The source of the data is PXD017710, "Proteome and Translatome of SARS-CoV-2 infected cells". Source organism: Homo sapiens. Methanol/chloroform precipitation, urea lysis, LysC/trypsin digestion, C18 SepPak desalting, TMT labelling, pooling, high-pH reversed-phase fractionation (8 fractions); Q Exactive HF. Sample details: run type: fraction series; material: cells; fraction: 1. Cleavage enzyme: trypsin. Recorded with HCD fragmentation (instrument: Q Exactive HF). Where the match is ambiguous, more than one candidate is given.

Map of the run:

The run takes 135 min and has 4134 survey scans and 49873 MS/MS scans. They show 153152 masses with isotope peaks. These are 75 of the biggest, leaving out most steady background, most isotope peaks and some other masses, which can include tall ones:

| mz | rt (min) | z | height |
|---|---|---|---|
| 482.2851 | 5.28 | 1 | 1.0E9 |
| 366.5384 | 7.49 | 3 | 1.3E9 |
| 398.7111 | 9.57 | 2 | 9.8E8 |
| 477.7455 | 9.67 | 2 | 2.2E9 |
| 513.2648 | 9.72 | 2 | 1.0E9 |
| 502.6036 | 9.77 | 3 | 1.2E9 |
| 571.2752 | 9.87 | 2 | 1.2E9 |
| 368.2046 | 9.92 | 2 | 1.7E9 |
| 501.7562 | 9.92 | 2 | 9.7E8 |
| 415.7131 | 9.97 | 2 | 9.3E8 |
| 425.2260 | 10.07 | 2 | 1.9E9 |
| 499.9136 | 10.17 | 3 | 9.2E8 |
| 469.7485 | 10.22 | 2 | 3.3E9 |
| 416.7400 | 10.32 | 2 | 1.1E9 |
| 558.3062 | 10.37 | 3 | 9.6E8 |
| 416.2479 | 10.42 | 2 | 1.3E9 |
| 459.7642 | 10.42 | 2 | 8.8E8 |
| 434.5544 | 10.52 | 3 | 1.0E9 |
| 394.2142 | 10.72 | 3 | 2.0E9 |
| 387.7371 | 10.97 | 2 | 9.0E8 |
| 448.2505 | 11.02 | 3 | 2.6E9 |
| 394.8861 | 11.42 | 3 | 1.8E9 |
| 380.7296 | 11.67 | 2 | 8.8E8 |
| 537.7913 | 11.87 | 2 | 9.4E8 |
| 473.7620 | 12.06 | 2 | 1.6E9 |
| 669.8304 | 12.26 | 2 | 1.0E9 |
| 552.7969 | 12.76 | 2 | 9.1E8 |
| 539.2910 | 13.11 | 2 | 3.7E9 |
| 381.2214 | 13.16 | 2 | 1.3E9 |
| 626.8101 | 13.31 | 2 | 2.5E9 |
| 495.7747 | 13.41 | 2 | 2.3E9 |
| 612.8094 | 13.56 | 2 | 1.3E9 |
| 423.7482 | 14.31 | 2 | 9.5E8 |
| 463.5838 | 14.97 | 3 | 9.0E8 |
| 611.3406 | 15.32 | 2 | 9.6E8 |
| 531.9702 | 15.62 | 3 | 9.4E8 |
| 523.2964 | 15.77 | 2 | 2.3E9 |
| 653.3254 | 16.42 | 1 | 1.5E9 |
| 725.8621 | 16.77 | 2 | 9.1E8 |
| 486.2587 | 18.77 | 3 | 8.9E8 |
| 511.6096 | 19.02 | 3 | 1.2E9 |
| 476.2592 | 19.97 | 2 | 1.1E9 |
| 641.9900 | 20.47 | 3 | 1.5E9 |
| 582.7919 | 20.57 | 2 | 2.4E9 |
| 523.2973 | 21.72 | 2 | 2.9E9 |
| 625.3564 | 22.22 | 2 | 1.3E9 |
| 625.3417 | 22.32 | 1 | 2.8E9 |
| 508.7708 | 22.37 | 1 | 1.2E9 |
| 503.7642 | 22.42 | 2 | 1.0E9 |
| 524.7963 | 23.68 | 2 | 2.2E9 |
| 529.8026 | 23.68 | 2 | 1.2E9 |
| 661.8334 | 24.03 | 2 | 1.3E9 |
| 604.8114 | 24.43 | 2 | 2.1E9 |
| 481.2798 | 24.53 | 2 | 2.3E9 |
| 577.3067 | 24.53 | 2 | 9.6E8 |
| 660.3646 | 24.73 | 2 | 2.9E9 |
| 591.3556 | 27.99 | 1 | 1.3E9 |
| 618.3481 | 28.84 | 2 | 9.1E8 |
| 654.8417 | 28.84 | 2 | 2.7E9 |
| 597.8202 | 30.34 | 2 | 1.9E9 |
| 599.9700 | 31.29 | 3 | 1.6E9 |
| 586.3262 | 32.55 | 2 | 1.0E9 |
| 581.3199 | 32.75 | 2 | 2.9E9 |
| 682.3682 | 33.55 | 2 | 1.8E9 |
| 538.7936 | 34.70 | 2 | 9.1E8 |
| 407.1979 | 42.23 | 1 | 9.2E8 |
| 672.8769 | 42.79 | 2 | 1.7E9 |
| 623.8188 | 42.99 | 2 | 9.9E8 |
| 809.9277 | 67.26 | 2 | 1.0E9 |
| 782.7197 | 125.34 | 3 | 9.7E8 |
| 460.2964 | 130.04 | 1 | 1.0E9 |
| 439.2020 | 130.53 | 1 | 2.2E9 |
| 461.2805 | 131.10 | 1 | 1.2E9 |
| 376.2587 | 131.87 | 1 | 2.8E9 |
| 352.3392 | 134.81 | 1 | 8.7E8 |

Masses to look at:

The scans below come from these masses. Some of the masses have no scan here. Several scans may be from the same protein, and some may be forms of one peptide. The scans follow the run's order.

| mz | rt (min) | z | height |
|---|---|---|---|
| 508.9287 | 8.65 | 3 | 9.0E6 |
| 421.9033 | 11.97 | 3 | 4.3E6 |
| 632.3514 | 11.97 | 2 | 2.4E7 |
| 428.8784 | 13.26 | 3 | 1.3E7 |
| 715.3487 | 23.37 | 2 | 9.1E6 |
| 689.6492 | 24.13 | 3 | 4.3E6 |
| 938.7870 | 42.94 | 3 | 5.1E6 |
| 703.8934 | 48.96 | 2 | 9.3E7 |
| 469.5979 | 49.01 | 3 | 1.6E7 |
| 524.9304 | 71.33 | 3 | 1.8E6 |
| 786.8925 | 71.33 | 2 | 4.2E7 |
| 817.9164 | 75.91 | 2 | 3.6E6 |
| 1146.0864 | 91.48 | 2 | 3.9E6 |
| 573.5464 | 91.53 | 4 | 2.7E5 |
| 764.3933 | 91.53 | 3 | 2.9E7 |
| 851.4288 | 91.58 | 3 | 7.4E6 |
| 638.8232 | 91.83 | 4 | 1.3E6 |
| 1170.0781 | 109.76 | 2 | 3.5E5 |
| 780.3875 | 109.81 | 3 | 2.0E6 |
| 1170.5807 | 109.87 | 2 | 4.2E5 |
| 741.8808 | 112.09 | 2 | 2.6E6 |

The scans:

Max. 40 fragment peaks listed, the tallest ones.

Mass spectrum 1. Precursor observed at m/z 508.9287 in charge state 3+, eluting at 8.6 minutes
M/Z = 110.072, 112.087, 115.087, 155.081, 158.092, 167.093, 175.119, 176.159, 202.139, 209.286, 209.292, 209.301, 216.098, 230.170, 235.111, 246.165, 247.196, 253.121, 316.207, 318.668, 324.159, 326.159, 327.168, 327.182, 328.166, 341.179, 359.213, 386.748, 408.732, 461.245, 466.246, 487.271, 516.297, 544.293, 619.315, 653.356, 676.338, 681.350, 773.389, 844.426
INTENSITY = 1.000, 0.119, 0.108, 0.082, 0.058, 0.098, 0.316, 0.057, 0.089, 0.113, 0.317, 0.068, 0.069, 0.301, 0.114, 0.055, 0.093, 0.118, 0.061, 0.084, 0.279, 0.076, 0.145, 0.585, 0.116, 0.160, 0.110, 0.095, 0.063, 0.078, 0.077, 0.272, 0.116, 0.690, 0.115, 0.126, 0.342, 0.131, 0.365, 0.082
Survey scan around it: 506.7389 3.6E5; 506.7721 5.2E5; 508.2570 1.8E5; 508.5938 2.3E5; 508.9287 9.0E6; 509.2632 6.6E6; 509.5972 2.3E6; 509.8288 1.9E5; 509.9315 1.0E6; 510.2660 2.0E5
Peptide call: [+229.1629]-EQGHAPGGTSQAR
Assignment confidence: 99%
From: Insulin-like growth factor 2 mRNA-binding protein 2 (IGF2BP2, Q9Y6M1)
Ion assignments: [(110.072, "immonium H"), (112.087, "immonium R-NH3"), (155.081, "int(PG)"), (158.092, "y1-NH3"), (175.119, "y1"), (216.098, "int(SQ)"), (230.170, "cleaved tag"), (341.179, "b4(2+)"), (359.213, "b1"), (461.245, "y4"), (487.271, "b2"), (516.297, "a3"), (544.293, "b3"), (619.315, "y6"), (653.356, "a4"), (676.338, "y7"), (681.350, "b4"), (773.389, "y8"), (844.426, "y9")]

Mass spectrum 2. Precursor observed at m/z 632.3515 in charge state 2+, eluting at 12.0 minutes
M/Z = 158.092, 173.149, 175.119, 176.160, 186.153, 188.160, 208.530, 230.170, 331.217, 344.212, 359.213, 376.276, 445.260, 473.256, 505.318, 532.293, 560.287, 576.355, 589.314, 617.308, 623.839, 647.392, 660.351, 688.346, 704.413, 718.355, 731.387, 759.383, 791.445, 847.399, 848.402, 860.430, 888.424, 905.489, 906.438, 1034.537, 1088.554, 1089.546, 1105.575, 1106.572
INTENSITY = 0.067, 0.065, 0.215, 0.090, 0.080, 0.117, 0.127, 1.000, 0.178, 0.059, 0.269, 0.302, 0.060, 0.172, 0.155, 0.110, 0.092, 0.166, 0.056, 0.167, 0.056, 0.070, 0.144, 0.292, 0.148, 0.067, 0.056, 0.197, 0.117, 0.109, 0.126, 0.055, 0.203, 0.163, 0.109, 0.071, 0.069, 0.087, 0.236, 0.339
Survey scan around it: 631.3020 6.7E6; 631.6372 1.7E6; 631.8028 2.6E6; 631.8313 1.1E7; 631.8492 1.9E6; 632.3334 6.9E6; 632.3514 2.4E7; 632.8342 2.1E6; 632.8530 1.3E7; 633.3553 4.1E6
Peptide call: [+229.1629]-ENSGAAEK[+229.1629]
Assignment confidence: 99%
From: Insulin-like growth factor 2 mRNA-binding protein 2 (IGF2BP2, Q9Y6M1)
Ion assignments: [(230.170, "cleaved tag"), (331.217, "a1"), (359.213, "b1"), (376.276, "y1"), (445.260, "a2"), (473.256, "b2"), (505.318, "y2"), (532.293, "a3"), (560.287, "b3"), (576.355, "y3"), (589.314, "a4"), (617.308, "b4"), (623.839, "precursor-NH3(2+)"), (647.392, "y4"), (660.351, "a5"), (688.346, "b5"), (704.413, "y5"), (731.387, "a6"), (759.383, "b6"), (791.445, "y6"), (860.430, "a7"), (888.424, "b7"), (905.489, "y7")]

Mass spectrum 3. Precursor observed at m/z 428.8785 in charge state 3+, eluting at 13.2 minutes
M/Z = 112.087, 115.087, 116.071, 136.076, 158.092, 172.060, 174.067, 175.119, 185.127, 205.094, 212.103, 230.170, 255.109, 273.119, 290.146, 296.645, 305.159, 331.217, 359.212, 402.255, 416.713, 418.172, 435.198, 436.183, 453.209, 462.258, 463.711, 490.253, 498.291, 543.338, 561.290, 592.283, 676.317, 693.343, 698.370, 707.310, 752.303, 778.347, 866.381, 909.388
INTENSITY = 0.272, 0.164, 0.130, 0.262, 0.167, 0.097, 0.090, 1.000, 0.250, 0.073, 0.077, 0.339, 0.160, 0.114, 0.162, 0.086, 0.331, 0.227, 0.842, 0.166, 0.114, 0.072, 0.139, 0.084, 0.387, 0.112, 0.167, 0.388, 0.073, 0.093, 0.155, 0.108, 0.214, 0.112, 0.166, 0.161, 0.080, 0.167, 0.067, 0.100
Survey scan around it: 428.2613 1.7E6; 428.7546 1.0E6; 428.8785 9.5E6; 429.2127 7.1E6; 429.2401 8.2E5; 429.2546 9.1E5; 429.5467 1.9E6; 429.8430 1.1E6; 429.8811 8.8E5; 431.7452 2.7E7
Peptide call: [+229.1629]-EMADRYDR
Assignment confidence: 99%
From: CTP synthase 1 (CTPS1, P17812)
Ion assignments: [(112.087, "immonium R-NH3"), (136.076, "immonium Y"), (158.092, "y1-NH3"), (175.119, "y1"), (230.170, "cleaved tag"), (273.119, "y2-NH3"), (290.146, "y2"), (296.645, "y4-NH3(2+)"), (305.159, "y4(2+)"), (331.217, "a1"), (359.212, "b1"), (416.713, "b5(2+)"), (435.198, "y3-H2O"), (436.183, "y3-NH3"), (453.209, "y3"), (462.258, "a2"), (463.711, "y7(2+)"), (490.253, "b2"), (561.290, "b3"), (592.283, "y4-NH3"), (676.317, "b4"), (707.310, "y5-NH3"), (778.347, "y6-NH3"), (909.388, "y7-NH3")]

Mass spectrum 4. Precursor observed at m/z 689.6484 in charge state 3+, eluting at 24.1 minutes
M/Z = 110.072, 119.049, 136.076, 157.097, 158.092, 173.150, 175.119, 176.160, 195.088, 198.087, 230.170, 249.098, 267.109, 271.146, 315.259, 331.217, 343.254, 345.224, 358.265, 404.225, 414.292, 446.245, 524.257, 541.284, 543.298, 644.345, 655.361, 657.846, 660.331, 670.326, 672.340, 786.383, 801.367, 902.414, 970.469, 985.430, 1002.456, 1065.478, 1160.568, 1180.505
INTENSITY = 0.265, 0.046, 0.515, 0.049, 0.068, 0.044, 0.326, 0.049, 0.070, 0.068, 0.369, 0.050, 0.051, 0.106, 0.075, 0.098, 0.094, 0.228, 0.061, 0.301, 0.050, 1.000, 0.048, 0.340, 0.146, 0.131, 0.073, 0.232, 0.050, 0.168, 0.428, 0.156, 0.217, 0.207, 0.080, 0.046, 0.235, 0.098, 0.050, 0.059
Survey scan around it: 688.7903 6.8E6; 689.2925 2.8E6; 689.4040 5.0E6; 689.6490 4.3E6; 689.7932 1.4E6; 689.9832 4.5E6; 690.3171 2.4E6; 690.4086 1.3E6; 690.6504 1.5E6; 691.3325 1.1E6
Peptide call: [+229.1629]-TDPENTDYTMEHGATR
Assignment confidence: 99%
From: Splicing factor YJU2 (YJU2, Q9BW85)
Ion assignments: [(110.072, "immonium H"), (136.076, "immonium Y"), (158.092, "y1-NH3"), (175.119, "y1"), (195.088, "int(HG)"), (230.170, "cleaved tag"), (249.098, "int(EH-H2O)"), (267.109, "int(EH)"), (271.146, "y5(2+)"), (331.217, "b1"), (404.225, "y4"), (446.245, "b2"), (524.257, "y5-NH3"), (541.284, "y5"), (543.298, "b3"), (644.345, "a4"), (670.326, "y6"), (672.340, "b4"), (786.383, "b5"), (801.367, "y7"), (902.414, "y8"), (985.430, "b7-NH3"), (1002.456, "b7"), (1065.478, "y9"), (1180.505, "y10")]

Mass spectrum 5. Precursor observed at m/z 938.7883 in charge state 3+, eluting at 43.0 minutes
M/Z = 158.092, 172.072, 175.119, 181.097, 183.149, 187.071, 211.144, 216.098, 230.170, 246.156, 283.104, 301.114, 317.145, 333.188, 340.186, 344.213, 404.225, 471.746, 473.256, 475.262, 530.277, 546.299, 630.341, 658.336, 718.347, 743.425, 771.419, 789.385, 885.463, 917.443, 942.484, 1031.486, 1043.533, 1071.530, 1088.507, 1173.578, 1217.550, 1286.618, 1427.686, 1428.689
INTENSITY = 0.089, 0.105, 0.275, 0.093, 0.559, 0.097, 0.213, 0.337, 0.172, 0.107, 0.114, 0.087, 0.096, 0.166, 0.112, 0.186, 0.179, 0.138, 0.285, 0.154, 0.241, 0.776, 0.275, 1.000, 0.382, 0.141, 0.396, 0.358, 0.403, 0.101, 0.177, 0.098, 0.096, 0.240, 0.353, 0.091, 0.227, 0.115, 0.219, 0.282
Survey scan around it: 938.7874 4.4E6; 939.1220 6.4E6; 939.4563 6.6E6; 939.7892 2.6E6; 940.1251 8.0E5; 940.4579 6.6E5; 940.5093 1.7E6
Peptide call: [+229.1629]-NEGQLNGETNTPIEGNQAGDAAASAR
Assignment confidence: 99%
From: Protein SON (SON, P18583)
Ion assignments: [(158.092, "y1-NH3"), (172.072, "int(NG)"), (175.119, "y1"), (183.149, "int(PI-CO)"), (187.071, "int(EG)"), (211.144, "int(PI)"), (216.098, "int(TN)"), (230.170, "cleaved tag"), (246.156, "y2"), (283.104, "int(NGE-H2O)"), (301.114, "int(NGE)"), (317.145, "int(TNT)"), (333.188, "y3"), (340.186, "int(PIE)"), (344.213, "b1"), (404.225, "y4"), (473.256, "b2"), (475.262, "y5"), (530.277, "b3"), (546.299, "y6"), (630.341, "a4"), (658.336, "b4"), (718.347, "y8"), (743.425, "a5"), (771.419, "b5"), (789.385, "y9"), (885.463, "b6"), (917.443, "y10"), (942.484, "b7"), (1031.486, "y11"), (1043.533, "a8"), (1071.530, "b8"), (1088.507, "y12"), (1217.550, "y13"), (1286.618, "b10"), (1427.686, "y15"), (1428.689, "y15 iso1")]

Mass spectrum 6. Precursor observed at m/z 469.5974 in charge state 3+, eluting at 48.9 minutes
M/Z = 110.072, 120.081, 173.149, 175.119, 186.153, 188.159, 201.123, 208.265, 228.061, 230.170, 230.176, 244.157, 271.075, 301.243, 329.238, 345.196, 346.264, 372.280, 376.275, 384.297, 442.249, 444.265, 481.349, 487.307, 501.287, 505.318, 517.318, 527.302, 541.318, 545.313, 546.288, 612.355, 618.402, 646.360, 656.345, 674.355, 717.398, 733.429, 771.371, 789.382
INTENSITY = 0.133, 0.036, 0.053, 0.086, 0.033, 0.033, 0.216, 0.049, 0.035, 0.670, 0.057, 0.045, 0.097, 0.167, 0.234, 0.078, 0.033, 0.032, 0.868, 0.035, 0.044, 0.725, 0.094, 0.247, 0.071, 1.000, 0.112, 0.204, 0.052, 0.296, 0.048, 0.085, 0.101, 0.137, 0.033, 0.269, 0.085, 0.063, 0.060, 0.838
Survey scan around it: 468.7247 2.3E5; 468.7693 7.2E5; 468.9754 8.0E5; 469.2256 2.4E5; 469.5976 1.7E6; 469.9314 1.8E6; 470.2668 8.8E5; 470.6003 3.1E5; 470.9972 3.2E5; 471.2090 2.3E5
Peptide call: [+229.1629]-VDTEDIEK[+229.1629]
Assignment confidence: 99%
From: SUMO-activating enzyme subunit 1 (SAE1, Q9UBE0)
Ion assignments: [(230.170, "cleaved tag"), (244.157, "y2-H2O(2+)"), (301.243, "a1"), (329.238, "b1"), (376.275, "y1"), (444.265, "b2"), (487.307, "y2-H2O"), (505.318, "y2"), (517.318, "a3"), (527.302, "b3-H2O"), (545.313, "b3"), (618.402, "y3"), (646.360, "a4"), (656.345, "b4-H2O"), (674.355, "b4"), (733.429, "y4"), (771.371, "b5-H2O"), (789.382, "b5")]

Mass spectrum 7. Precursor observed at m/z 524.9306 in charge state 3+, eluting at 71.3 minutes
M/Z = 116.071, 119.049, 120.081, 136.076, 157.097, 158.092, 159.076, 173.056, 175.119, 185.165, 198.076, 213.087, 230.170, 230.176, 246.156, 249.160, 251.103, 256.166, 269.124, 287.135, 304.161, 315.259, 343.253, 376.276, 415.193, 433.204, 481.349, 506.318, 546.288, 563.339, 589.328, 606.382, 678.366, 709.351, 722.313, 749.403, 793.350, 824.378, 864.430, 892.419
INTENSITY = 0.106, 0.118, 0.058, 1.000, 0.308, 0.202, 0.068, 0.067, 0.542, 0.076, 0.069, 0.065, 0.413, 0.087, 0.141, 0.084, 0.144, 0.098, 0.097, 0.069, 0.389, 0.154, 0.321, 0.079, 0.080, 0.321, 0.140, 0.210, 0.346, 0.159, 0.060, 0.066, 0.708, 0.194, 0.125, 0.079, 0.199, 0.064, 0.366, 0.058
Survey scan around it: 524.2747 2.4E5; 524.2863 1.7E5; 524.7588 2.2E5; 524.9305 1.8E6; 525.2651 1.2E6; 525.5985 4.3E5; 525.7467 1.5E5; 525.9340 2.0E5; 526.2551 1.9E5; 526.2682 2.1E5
Peptide call: [+229.1629]-LYGDADYLEER
Assignment confidence: 99%
From: CTP synthase 1 (CTPS1, P17812)
Ion assignments: [(136.076, "immonium Y"), (158.092, "y1-NH3"), (173.056, "int(GD)"), (175.119, "y1"), (230.170, "cleaved tag"), (287.135, "y2-NH3"), (304.161, "y2"), (315.259, "a1"), (343.253, "b1"), (415.193, "y3-H2O"), (433.204, "y3"), (506.318, "b2"), (546.288, "y4"), (563.339, "b3"), (678.366, "b4"), (709.351, "y5"), (749.403, "b5"), (824.378, "y6"), (864.430, "b6")]

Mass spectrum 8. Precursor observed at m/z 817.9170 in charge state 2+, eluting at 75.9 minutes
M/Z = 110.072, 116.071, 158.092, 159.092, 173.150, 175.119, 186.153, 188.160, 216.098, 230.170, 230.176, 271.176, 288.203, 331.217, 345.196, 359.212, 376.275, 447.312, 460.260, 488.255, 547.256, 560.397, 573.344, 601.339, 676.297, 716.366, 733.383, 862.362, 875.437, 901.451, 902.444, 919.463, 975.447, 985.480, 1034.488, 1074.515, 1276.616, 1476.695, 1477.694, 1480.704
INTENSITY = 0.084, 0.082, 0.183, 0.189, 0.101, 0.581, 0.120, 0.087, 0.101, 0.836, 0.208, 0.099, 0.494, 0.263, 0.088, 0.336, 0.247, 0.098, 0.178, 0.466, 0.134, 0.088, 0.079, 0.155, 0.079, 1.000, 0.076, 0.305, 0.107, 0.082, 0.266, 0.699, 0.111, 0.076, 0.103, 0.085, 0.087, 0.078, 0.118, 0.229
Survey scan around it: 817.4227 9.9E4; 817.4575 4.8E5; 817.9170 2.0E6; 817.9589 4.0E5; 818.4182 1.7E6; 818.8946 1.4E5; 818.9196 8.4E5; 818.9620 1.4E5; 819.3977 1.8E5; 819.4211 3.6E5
Peptide call: [+229.1629]-EELDWTTNELR
Assignment confidence: 50%
Other candidates: [+229.1629]-EEIDWTTNELR [50%]
The sequence fits with Ile and with Leu.
From: Syntaxin-10 (STX10, O60499) (or a close relative)
Ion assignments for the leading candidate: [(158.092, "y1-NH3"), (159.092, "immonium W"), (175.119, "y1"), (216.098, "int(TN)"), (230.170, "cleaved tag"), (271.176, "y2-NH3"), (288.203, "y2"), (331.217, "a1"), (359.212, "b1"), (460.260, "a2"), (488.255, "b2"), (573.344, "a3"), (601.339, "b3"), (716.366, "b4"), (733.383, "y6"), (901.451, "y7-H2O"), (902.444, "b5"), (919.463, "y7"), (985.480, "b6-H2O"), (1034.488, "y8"), (1276.616, "y10")]
Looks chimeric with: [+229.1629]-DSDEADLVLAK[+229.1629], 2+, precursor 817.46. Ions: y1 376.275, y2 447.312, b3 547.256, y3 560.397, b4 676.297, b6 862.362, b7 975.447, b8 1074.515

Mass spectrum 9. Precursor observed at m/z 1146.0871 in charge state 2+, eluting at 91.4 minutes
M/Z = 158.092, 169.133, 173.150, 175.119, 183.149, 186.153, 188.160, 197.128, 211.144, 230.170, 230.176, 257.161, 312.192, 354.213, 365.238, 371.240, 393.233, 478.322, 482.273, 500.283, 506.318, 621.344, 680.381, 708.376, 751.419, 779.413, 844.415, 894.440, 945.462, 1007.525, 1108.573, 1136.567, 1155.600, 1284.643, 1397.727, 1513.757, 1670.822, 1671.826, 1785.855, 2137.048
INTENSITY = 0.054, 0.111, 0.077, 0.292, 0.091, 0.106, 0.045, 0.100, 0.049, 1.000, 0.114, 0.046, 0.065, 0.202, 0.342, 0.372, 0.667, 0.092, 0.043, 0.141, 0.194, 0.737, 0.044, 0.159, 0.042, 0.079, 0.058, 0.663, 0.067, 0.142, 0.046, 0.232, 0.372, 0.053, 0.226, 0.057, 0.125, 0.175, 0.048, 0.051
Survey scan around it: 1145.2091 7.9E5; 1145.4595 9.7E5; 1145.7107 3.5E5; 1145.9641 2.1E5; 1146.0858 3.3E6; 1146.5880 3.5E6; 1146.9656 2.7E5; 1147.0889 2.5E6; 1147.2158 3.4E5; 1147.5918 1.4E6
Peptide call: [+229.1629]-YIDSADLEPITSQEEPVR
Assignment confidence: 99%
From: CTP synthase 1 (CTPS1, P17812)
Ion assignments: [(158.092, "y1-NH3"), (169.133, "int(PV-CO)"), (175.119, "y1"), (183.149, "int(PI-CO)"), (197.128, "int(PV)"), (211.144, "int(PI)"), (230.170, "cleaved tag"), (257.161, "y2-NH3"), (312.192, "int(PIT)"), (354.213, "y3-NH3"), (365.238, "a1"), (371.240, "y3"), (393.233, "b1"), (478.322, "a2"), (482.273, "y4-H2O"), (500.283, "y4"), (506.318, "b2"), (621.344, "b3"), (680.381, "a4"), (708.376, "b4"), (751.419, "a5"), (779.413, "b5"), (844.415, "y7"), (894.440, "b6"), (945.462, "y8"), (1007.525, "b7"), (1108.573, "a8"), (1136.567, "b8"), (1155.600, "y10"), (1284.643, "y11"), (1397.727, "y12"), (1670.822, "y15"), (1671.826, "y15 iso1"), (1785.855, "y16")]

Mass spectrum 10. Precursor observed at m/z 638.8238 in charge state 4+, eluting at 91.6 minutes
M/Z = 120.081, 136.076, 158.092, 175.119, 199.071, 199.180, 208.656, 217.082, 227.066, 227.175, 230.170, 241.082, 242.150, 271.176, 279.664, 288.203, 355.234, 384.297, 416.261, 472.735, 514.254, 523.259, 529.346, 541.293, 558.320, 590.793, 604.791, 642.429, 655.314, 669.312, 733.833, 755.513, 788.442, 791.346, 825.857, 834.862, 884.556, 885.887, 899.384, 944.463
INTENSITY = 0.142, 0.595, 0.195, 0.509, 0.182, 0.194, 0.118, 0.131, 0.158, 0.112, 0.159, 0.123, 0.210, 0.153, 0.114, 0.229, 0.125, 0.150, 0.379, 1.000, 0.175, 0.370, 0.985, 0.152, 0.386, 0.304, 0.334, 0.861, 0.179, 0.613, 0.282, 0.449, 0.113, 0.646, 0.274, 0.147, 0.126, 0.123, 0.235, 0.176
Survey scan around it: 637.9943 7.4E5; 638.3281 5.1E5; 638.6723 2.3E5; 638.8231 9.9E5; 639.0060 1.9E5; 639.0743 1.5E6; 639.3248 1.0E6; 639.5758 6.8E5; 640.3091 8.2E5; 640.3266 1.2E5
Peptide call: [+229.1629]-GRDPSSDTYEEDSELLLQIR
Assignment confidence: 99%
From: SUMO-activating enzyme subunit 1 (SAE1, Q9UBE0)
Ion assignments: [(136.076, "immonium Y"), (158.092, "y1-NH3"), (175.119, "y1"), (199.071, "int(DT-H2O)"), (199.180, "int(LL-CO)"), (217.082, "int(DT)"), (227.175, "int(LL)"), (230.170, "cleaved tag"), (242.150, "int(LQ)"), (271.176, "y2-NH3"), (279.664, "b3(2+)"), (288.203, "y2"), (355.234, "int(LLQ)"), (416.261, "y3"), (472.735, "b7(2+)"), (514.254, "b8-H2O(2+)"), (523.259, "b8(2+)"), (529.346, "y4"), (541.293, "b3-NH3"), (558.320, "b3"), (604.791, "b9(2+)"), (642.429, "y5"), (669.312, "b10(2+)"), (733.833, "b11(2+)"), (755.513, "y6"), (791.346, "b12(2+)"), (825.857, "b13-H2O(2+)"), (834.862, "b13(2+)"), (884.556, "y7"), (899.384, "b14(2+)"), (944.463, "b7")]

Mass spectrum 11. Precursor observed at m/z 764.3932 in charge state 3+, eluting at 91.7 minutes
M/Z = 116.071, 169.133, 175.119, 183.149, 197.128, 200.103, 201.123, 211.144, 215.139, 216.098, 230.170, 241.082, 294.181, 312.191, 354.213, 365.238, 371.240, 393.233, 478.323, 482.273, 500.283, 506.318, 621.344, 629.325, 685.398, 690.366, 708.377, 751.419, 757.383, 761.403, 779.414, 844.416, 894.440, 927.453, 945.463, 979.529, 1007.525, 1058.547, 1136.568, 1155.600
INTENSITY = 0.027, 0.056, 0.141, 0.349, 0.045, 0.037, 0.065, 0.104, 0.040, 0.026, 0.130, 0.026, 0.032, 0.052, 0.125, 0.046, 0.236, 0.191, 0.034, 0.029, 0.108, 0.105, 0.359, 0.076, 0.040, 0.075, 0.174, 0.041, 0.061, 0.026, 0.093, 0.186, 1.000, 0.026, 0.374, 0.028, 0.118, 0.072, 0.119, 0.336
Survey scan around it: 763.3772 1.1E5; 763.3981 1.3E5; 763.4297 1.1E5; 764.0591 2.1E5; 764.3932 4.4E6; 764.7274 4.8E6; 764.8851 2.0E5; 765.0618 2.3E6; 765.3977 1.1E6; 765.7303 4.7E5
The same neutral mass as scan 9, at another charge and at about the same time. The peaks in common include that scan's b7, b8, y1, y3, y4, y7, y8 and y10.
Peptide call: [+229.1629]-YIDSADLEPITSQEEPVR
Assignment confidence: 99%
From: CTP synthase 1 (CTPS1, P17812)
Ion assignments: [(169.133, "int(PV-CO)"), (175.119, "y1"), (183.149, "int(PI-CO)"), (197.128, "int(PV)"), (211.144, "int(PI)"), (215.139, "int(IT)"), (216.098, "int(SQ)"), (230.170, "cleaved tag"), (294.181, "int(PIT-H2O)"), (312.191, "int(PIT)"), (354.213, "y3-NH3"), (365.238, "a1"), (371.240, "y3"), (393.233, "b1"), (478.323, "a2"), (482.273, "y4-H2O"), (500.283, "y4"), (506.318, "b2"), (621.344, "b3"), (629.325, "y5"), (690.366, "b4-H2O"), (708.377, "b4"), (751.419, "a5"), (757.383, "y6"), (761.403, "b5-H2O"), (779.414, "b5"), (844.416, "y7"), (894.440, "b6"), (927.453, "y8-H2O"), (945.463, "y8"), (979.529, "a7"), (1007.525, "b7"), (1058.547, "y9"), (1136.568, "b8"), (1155.600, "y10")]

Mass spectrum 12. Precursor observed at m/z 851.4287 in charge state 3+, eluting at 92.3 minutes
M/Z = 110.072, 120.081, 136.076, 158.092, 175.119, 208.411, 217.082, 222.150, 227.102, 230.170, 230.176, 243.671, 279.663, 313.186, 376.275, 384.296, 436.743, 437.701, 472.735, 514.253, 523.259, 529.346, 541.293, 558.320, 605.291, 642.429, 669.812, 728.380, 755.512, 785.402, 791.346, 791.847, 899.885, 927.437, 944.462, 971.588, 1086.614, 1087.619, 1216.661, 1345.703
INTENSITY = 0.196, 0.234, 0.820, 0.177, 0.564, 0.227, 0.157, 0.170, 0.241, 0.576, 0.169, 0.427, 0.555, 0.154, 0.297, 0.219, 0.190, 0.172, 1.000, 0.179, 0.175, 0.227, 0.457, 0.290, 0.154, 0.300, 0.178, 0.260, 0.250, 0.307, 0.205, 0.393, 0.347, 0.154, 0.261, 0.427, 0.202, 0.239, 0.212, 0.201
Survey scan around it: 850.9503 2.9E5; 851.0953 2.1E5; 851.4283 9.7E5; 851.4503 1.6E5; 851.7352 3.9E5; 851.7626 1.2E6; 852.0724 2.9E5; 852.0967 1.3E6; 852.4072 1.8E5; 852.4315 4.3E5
The same neutral mass as scan 10, at another charge. Shared peaks include scan 10's b7, b7(2+), b8(2+), b12(2+), y1, y4, y5 and y6.
Peptide call: [+229.1629]-GRDPSSDTYEEDSELLLQIR
Assignment confidence: 99%
From: SUMO-activating enzyme subunit 1 (SAE1, Q9UBE0)
Ion assignments: [(136.076, "immonium Y"), (158.092, "y1-NH3"), (175.119, "y1"), (217.082, "int(DT)"), (222.150, "b2(2+)"), (230.170, "cleaved tag"), (279.663, "b3(2+)"), (472.735, "b7(2+)"), (514.253, "b8-H2O(2+)"), (523.259, "b8(2+)"), (529.346, "y4"), (541.293, "b3-NH3"), (558.320, "b3"), (642.429, "y5"), (755.512, "y6"), (791.346, "b12(2+)"), (927.437, "b7-NH3"), (944.462, "b7"), (971.588, "y8"), (1086.614, "y9"), (1087.619, "y9 iso1")]

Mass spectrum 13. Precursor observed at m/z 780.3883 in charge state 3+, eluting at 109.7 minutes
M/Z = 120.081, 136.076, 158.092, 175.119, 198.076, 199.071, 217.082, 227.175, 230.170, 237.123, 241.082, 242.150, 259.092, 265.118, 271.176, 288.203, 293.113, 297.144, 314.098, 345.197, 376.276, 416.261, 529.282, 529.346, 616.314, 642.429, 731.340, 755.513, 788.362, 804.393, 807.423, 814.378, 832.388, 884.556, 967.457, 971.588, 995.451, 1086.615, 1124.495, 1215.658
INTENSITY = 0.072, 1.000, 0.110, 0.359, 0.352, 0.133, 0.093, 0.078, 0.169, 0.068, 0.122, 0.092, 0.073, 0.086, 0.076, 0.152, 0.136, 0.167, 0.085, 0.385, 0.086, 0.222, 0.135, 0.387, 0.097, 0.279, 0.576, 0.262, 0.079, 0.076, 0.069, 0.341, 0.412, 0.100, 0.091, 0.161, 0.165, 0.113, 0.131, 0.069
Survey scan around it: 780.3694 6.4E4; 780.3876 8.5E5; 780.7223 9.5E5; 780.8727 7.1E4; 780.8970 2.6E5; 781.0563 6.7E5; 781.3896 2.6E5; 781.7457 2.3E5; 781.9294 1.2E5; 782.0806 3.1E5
Relative to scan 12, the neutral mass is about 213.12 Da lighter. Shared peaks include scan 12's y1, y4, y5, y6, y8 and y9. Shifted by that mass: scan 12's b3 to 345.197 (b1 here), b7 to 731.340 (b5 here).
Peptide call: [+229.1629]-DPSSDTYEEDSELLLQIR
Assignment confidence: 99%
From: SUMO-activating enzyme subunit 1 (SAE1, Q9UBE0)
Ion assignments: [(136.076, "immonium Y"), (158.092, "y1-NH3"), (175.119, "y1"), (199.071, "int(DT-H2O)"), (217.082, "int(DT)"), (227.175, "int(LL)"), (230.170, "cleaved tag"), (237.123, "int(TY-CO)"), (241.082, "int(EE-H2O)"), (242.150, "int(LQ)"), (259.092, "int(EE)"), (265.118, "int(TY)"), (271.176, "y2-NH3"), (288.203, "y2"), (293.113, "int(YE)"), (345.197, "b1"), (416.261, "y3"), (529.282, "b3"), (529.346, "y4"), (616.314, "b4"), (642.429, "y5"), (731.340, "b5"), (755.513, "y6"), (804.393, "a6"), (814.378, "b6-H2O"), (832.388, "b6"), (884.556, "y7"), (967.457, "a7"), (971.588, "y8"), (995.451, "b7"), (1086.615, "y9"), (1124.495, "b8"), (1215.658, "y10")]

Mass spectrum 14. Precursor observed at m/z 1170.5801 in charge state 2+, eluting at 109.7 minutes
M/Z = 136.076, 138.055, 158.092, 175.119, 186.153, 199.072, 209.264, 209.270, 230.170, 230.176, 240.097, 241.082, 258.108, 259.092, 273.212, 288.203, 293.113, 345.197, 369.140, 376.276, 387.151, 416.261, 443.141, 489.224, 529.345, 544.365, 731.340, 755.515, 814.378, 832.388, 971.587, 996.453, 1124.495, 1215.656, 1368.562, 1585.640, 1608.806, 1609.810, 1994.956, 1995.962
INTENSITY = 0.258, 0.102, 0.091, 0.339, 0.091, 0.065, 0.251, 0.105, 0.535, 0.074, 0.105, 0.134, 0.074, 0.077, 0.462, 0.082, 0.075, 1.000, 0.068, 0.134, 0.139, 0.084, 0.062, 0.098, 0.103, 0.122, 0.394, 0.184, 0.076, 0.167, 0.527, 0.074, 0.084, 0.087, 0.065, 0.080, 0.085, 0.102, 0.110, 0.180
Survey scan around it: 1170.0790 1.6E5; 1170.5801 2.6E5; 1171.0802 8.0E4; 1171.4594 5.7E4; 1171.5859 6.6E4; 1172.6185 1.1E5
Peptide call: [+229.1629]-DPSSDTYEEDSELLLQIR selected as M+1
Assignment confidence: 99%
From: SUMO-activating enzyme subunit 1 (SAE1, Q9UBE0)
Ion assignments: [(136.076, "immonium Y"), (158.092, "y1-NH3"), (175.119, "y1"), (230.170, "cleaved tag"), (241.082, "int(EE-H2O)"), (259.092, "int(EE)"), (288.203, "y2"), (293.113, "int(YE)"), (345.197, "b1"), (387.151, "int(PSSD)"), (416.261, "y3"), (529.345, "y4"), (731.340, "b5"), (755.515, "y6"), (814.378, "b6-H2O"), (832.388, "b6"), (971.587, "y8"), (1124.495, "b8"), (1215.656, "y10"), (1368.562, "b10"), (1608.806, "y13"), (1609.810, "y13 iso1"), (1994.956, "y17"), (1995.962, "y17 iso1")]

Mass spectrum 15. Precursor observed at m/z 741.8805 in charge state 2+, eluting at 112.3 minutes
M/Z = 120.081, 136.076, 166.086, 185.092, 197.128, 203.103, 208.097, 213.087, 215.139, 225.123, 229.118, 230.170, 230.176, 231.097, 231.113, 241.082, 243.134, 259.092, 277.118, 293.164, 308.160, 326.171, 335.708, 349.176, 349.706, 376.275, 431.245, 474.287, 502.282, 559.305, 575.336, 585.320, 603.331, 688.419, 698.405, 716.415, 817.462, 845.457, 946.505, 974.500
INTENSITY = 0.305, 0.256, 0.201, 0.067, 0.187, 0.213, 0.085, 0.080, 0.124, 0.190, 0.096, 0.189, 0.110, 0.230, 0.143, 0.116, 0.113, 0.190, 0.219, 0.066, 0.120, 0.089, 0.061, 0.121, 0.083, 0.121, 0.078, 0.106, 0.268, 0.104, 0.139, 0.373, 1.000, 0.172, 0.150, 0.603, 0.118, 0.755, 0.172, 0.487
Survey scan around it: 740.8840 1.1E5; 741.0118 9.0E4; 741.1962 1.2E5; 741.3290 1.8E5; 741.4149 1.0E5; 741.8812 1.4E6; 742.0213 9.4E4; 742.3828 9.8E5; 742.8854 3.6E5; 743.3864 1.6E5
Peptide call: [+229.1629]-SGGATIEELTEF
Assignment confidence: 99%
From: a variant or close relative of Protein SON (SON, P18583)
Ion assignments: [(120.081, "immonium F"), (166.086, "y1"), (197.128, "int(TI-H2O)"), (203.103, "int(TE-CO)"), (213.087, "int(TE-H2O)"), (215.139, "int(TI)"), (225.123, "int(IE-H2O)"), (230.170, "cleaved tag"), (231.097, "int(TE)"), (241.082, "int(EE-H2O)"), (243.134, "int(IE)"), (259.092, "int(EE)"), (277.118, "y2-H2O"), (431.245, "b3"), (474.287, "a4"), (502.282, "b4"), (575.336, "a5"), (585.320, "b5-H2O"), (603.331, "b5"), (688.419, "a6"), (698.405, "b6-H2O"), (716.415, "b6"), (817.462, "a7"), (845.457, "b7"), (946.505, "a8"), (974.500, "b8")]

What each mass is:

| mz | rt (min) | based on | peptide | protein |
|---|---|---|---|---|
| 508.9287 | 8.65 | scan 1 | [+229.1629]-EQGHAPGGTSQAR | IGF2BP2 |
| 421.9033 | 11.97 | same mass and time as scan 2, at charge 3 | [+229.1629]-ENSGAAEK[+229.1629] | IGF2BP2 |
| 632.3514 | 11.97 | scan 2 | [+229.1629]-ENSGAAEK[+229.1629] | IGF2BP2 |
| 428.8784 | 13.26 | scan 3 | [+229.1629]-EMADRYDR | CTPS1 |
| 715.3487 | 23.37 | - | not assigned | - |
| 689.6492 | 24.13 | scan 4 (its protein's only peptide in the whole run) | [+229.1629]-TDPENTDYTMEHGATR | YJU2 (rests on one peptide) |
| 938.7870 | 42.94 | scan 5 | [+229.1629]-NEGQLNGETNTPIEGNQAGDAAASAR | SON |
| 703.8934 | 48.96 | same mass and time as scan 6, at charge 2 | [+229.1629]-VDTEDIEK[+229.1629] | SAE1 |
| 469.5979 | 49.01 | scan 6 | [+229.1629]-VDTEDIEK[+229.1629] | SAE1 |
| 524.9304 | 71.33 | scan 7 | [+229.1629]-LYGDADYLEER | CTPS1 |
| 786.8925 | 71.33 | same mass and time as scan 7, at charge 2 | [+229.1629]-LYGDADYLEER | CTPS1 |
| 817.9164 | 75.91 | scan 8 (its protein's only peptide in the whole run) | [+229.1629]-EELDWTTNELR (I or L uncertain) | STX10 (or a close relative) (rests on one peptide) |
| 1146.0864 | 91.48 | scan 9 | [+229.1629]-YIDSADLEPITSQEEPVR | CTPS1 |
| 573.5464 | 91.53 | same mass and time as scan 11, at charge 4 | [+229.1629]-YIDSADLEPITSQEEPVR | CTPS1 |
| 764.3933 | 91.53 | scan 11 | [+229.1629]-YIDSADLEPITSQEEPVR | CTPS1 |
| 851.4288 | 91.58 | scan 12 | [+229.1629]-GRDPSSDTYEEDSELLLQIR | SAE1 |
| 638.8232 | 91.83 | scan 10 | [+229.1629]-GRDPSSDTYEEDSELLLQIR | SAE1 |
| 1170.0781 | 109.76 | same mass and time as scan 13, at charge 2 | [+229.1629]-DPSSDTYEEDSELLLQIR | SAE1 |
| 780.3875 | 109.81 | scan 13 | [+229.1629]-DPSSDTYEEDSELLLQIR | SAE1 |
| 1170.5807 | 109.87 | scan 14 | [+229.1629]-DPSSDTYEEDSELLLQIR selected as M+1 | SAE1 |
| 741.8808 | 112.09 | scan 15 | [+229.1629]-SGGATIEELTEF | a variant or close relative of SON |

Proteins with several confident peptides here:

- Scans 1 and 2: 2 peptides of Insulin-like growth factor 2 mRNA-binding protein 2 (IGF2BP2, Q9Y6M1). These scans cover residues 178-190 and 233-240 of its 599 residues.
- Scans 3, 7, 9 and 11: 3 peptides of CTP synthase 1 (CTPS1, P17812). These scans cover residues 287-294, 336-353 and 467-477 of its 591 residues.
- Scans 5 and 15: 2 peptides of Protein SON (SON, P18583) or of its close relatives.
- Scans 6, 10, 12, 13 and 14: 3 peptides of SUMO-activating enzyme subunit 1 (SAE1, Q9UBE0). These scans cover residues 110-117 and 254-273 of its 346 residues.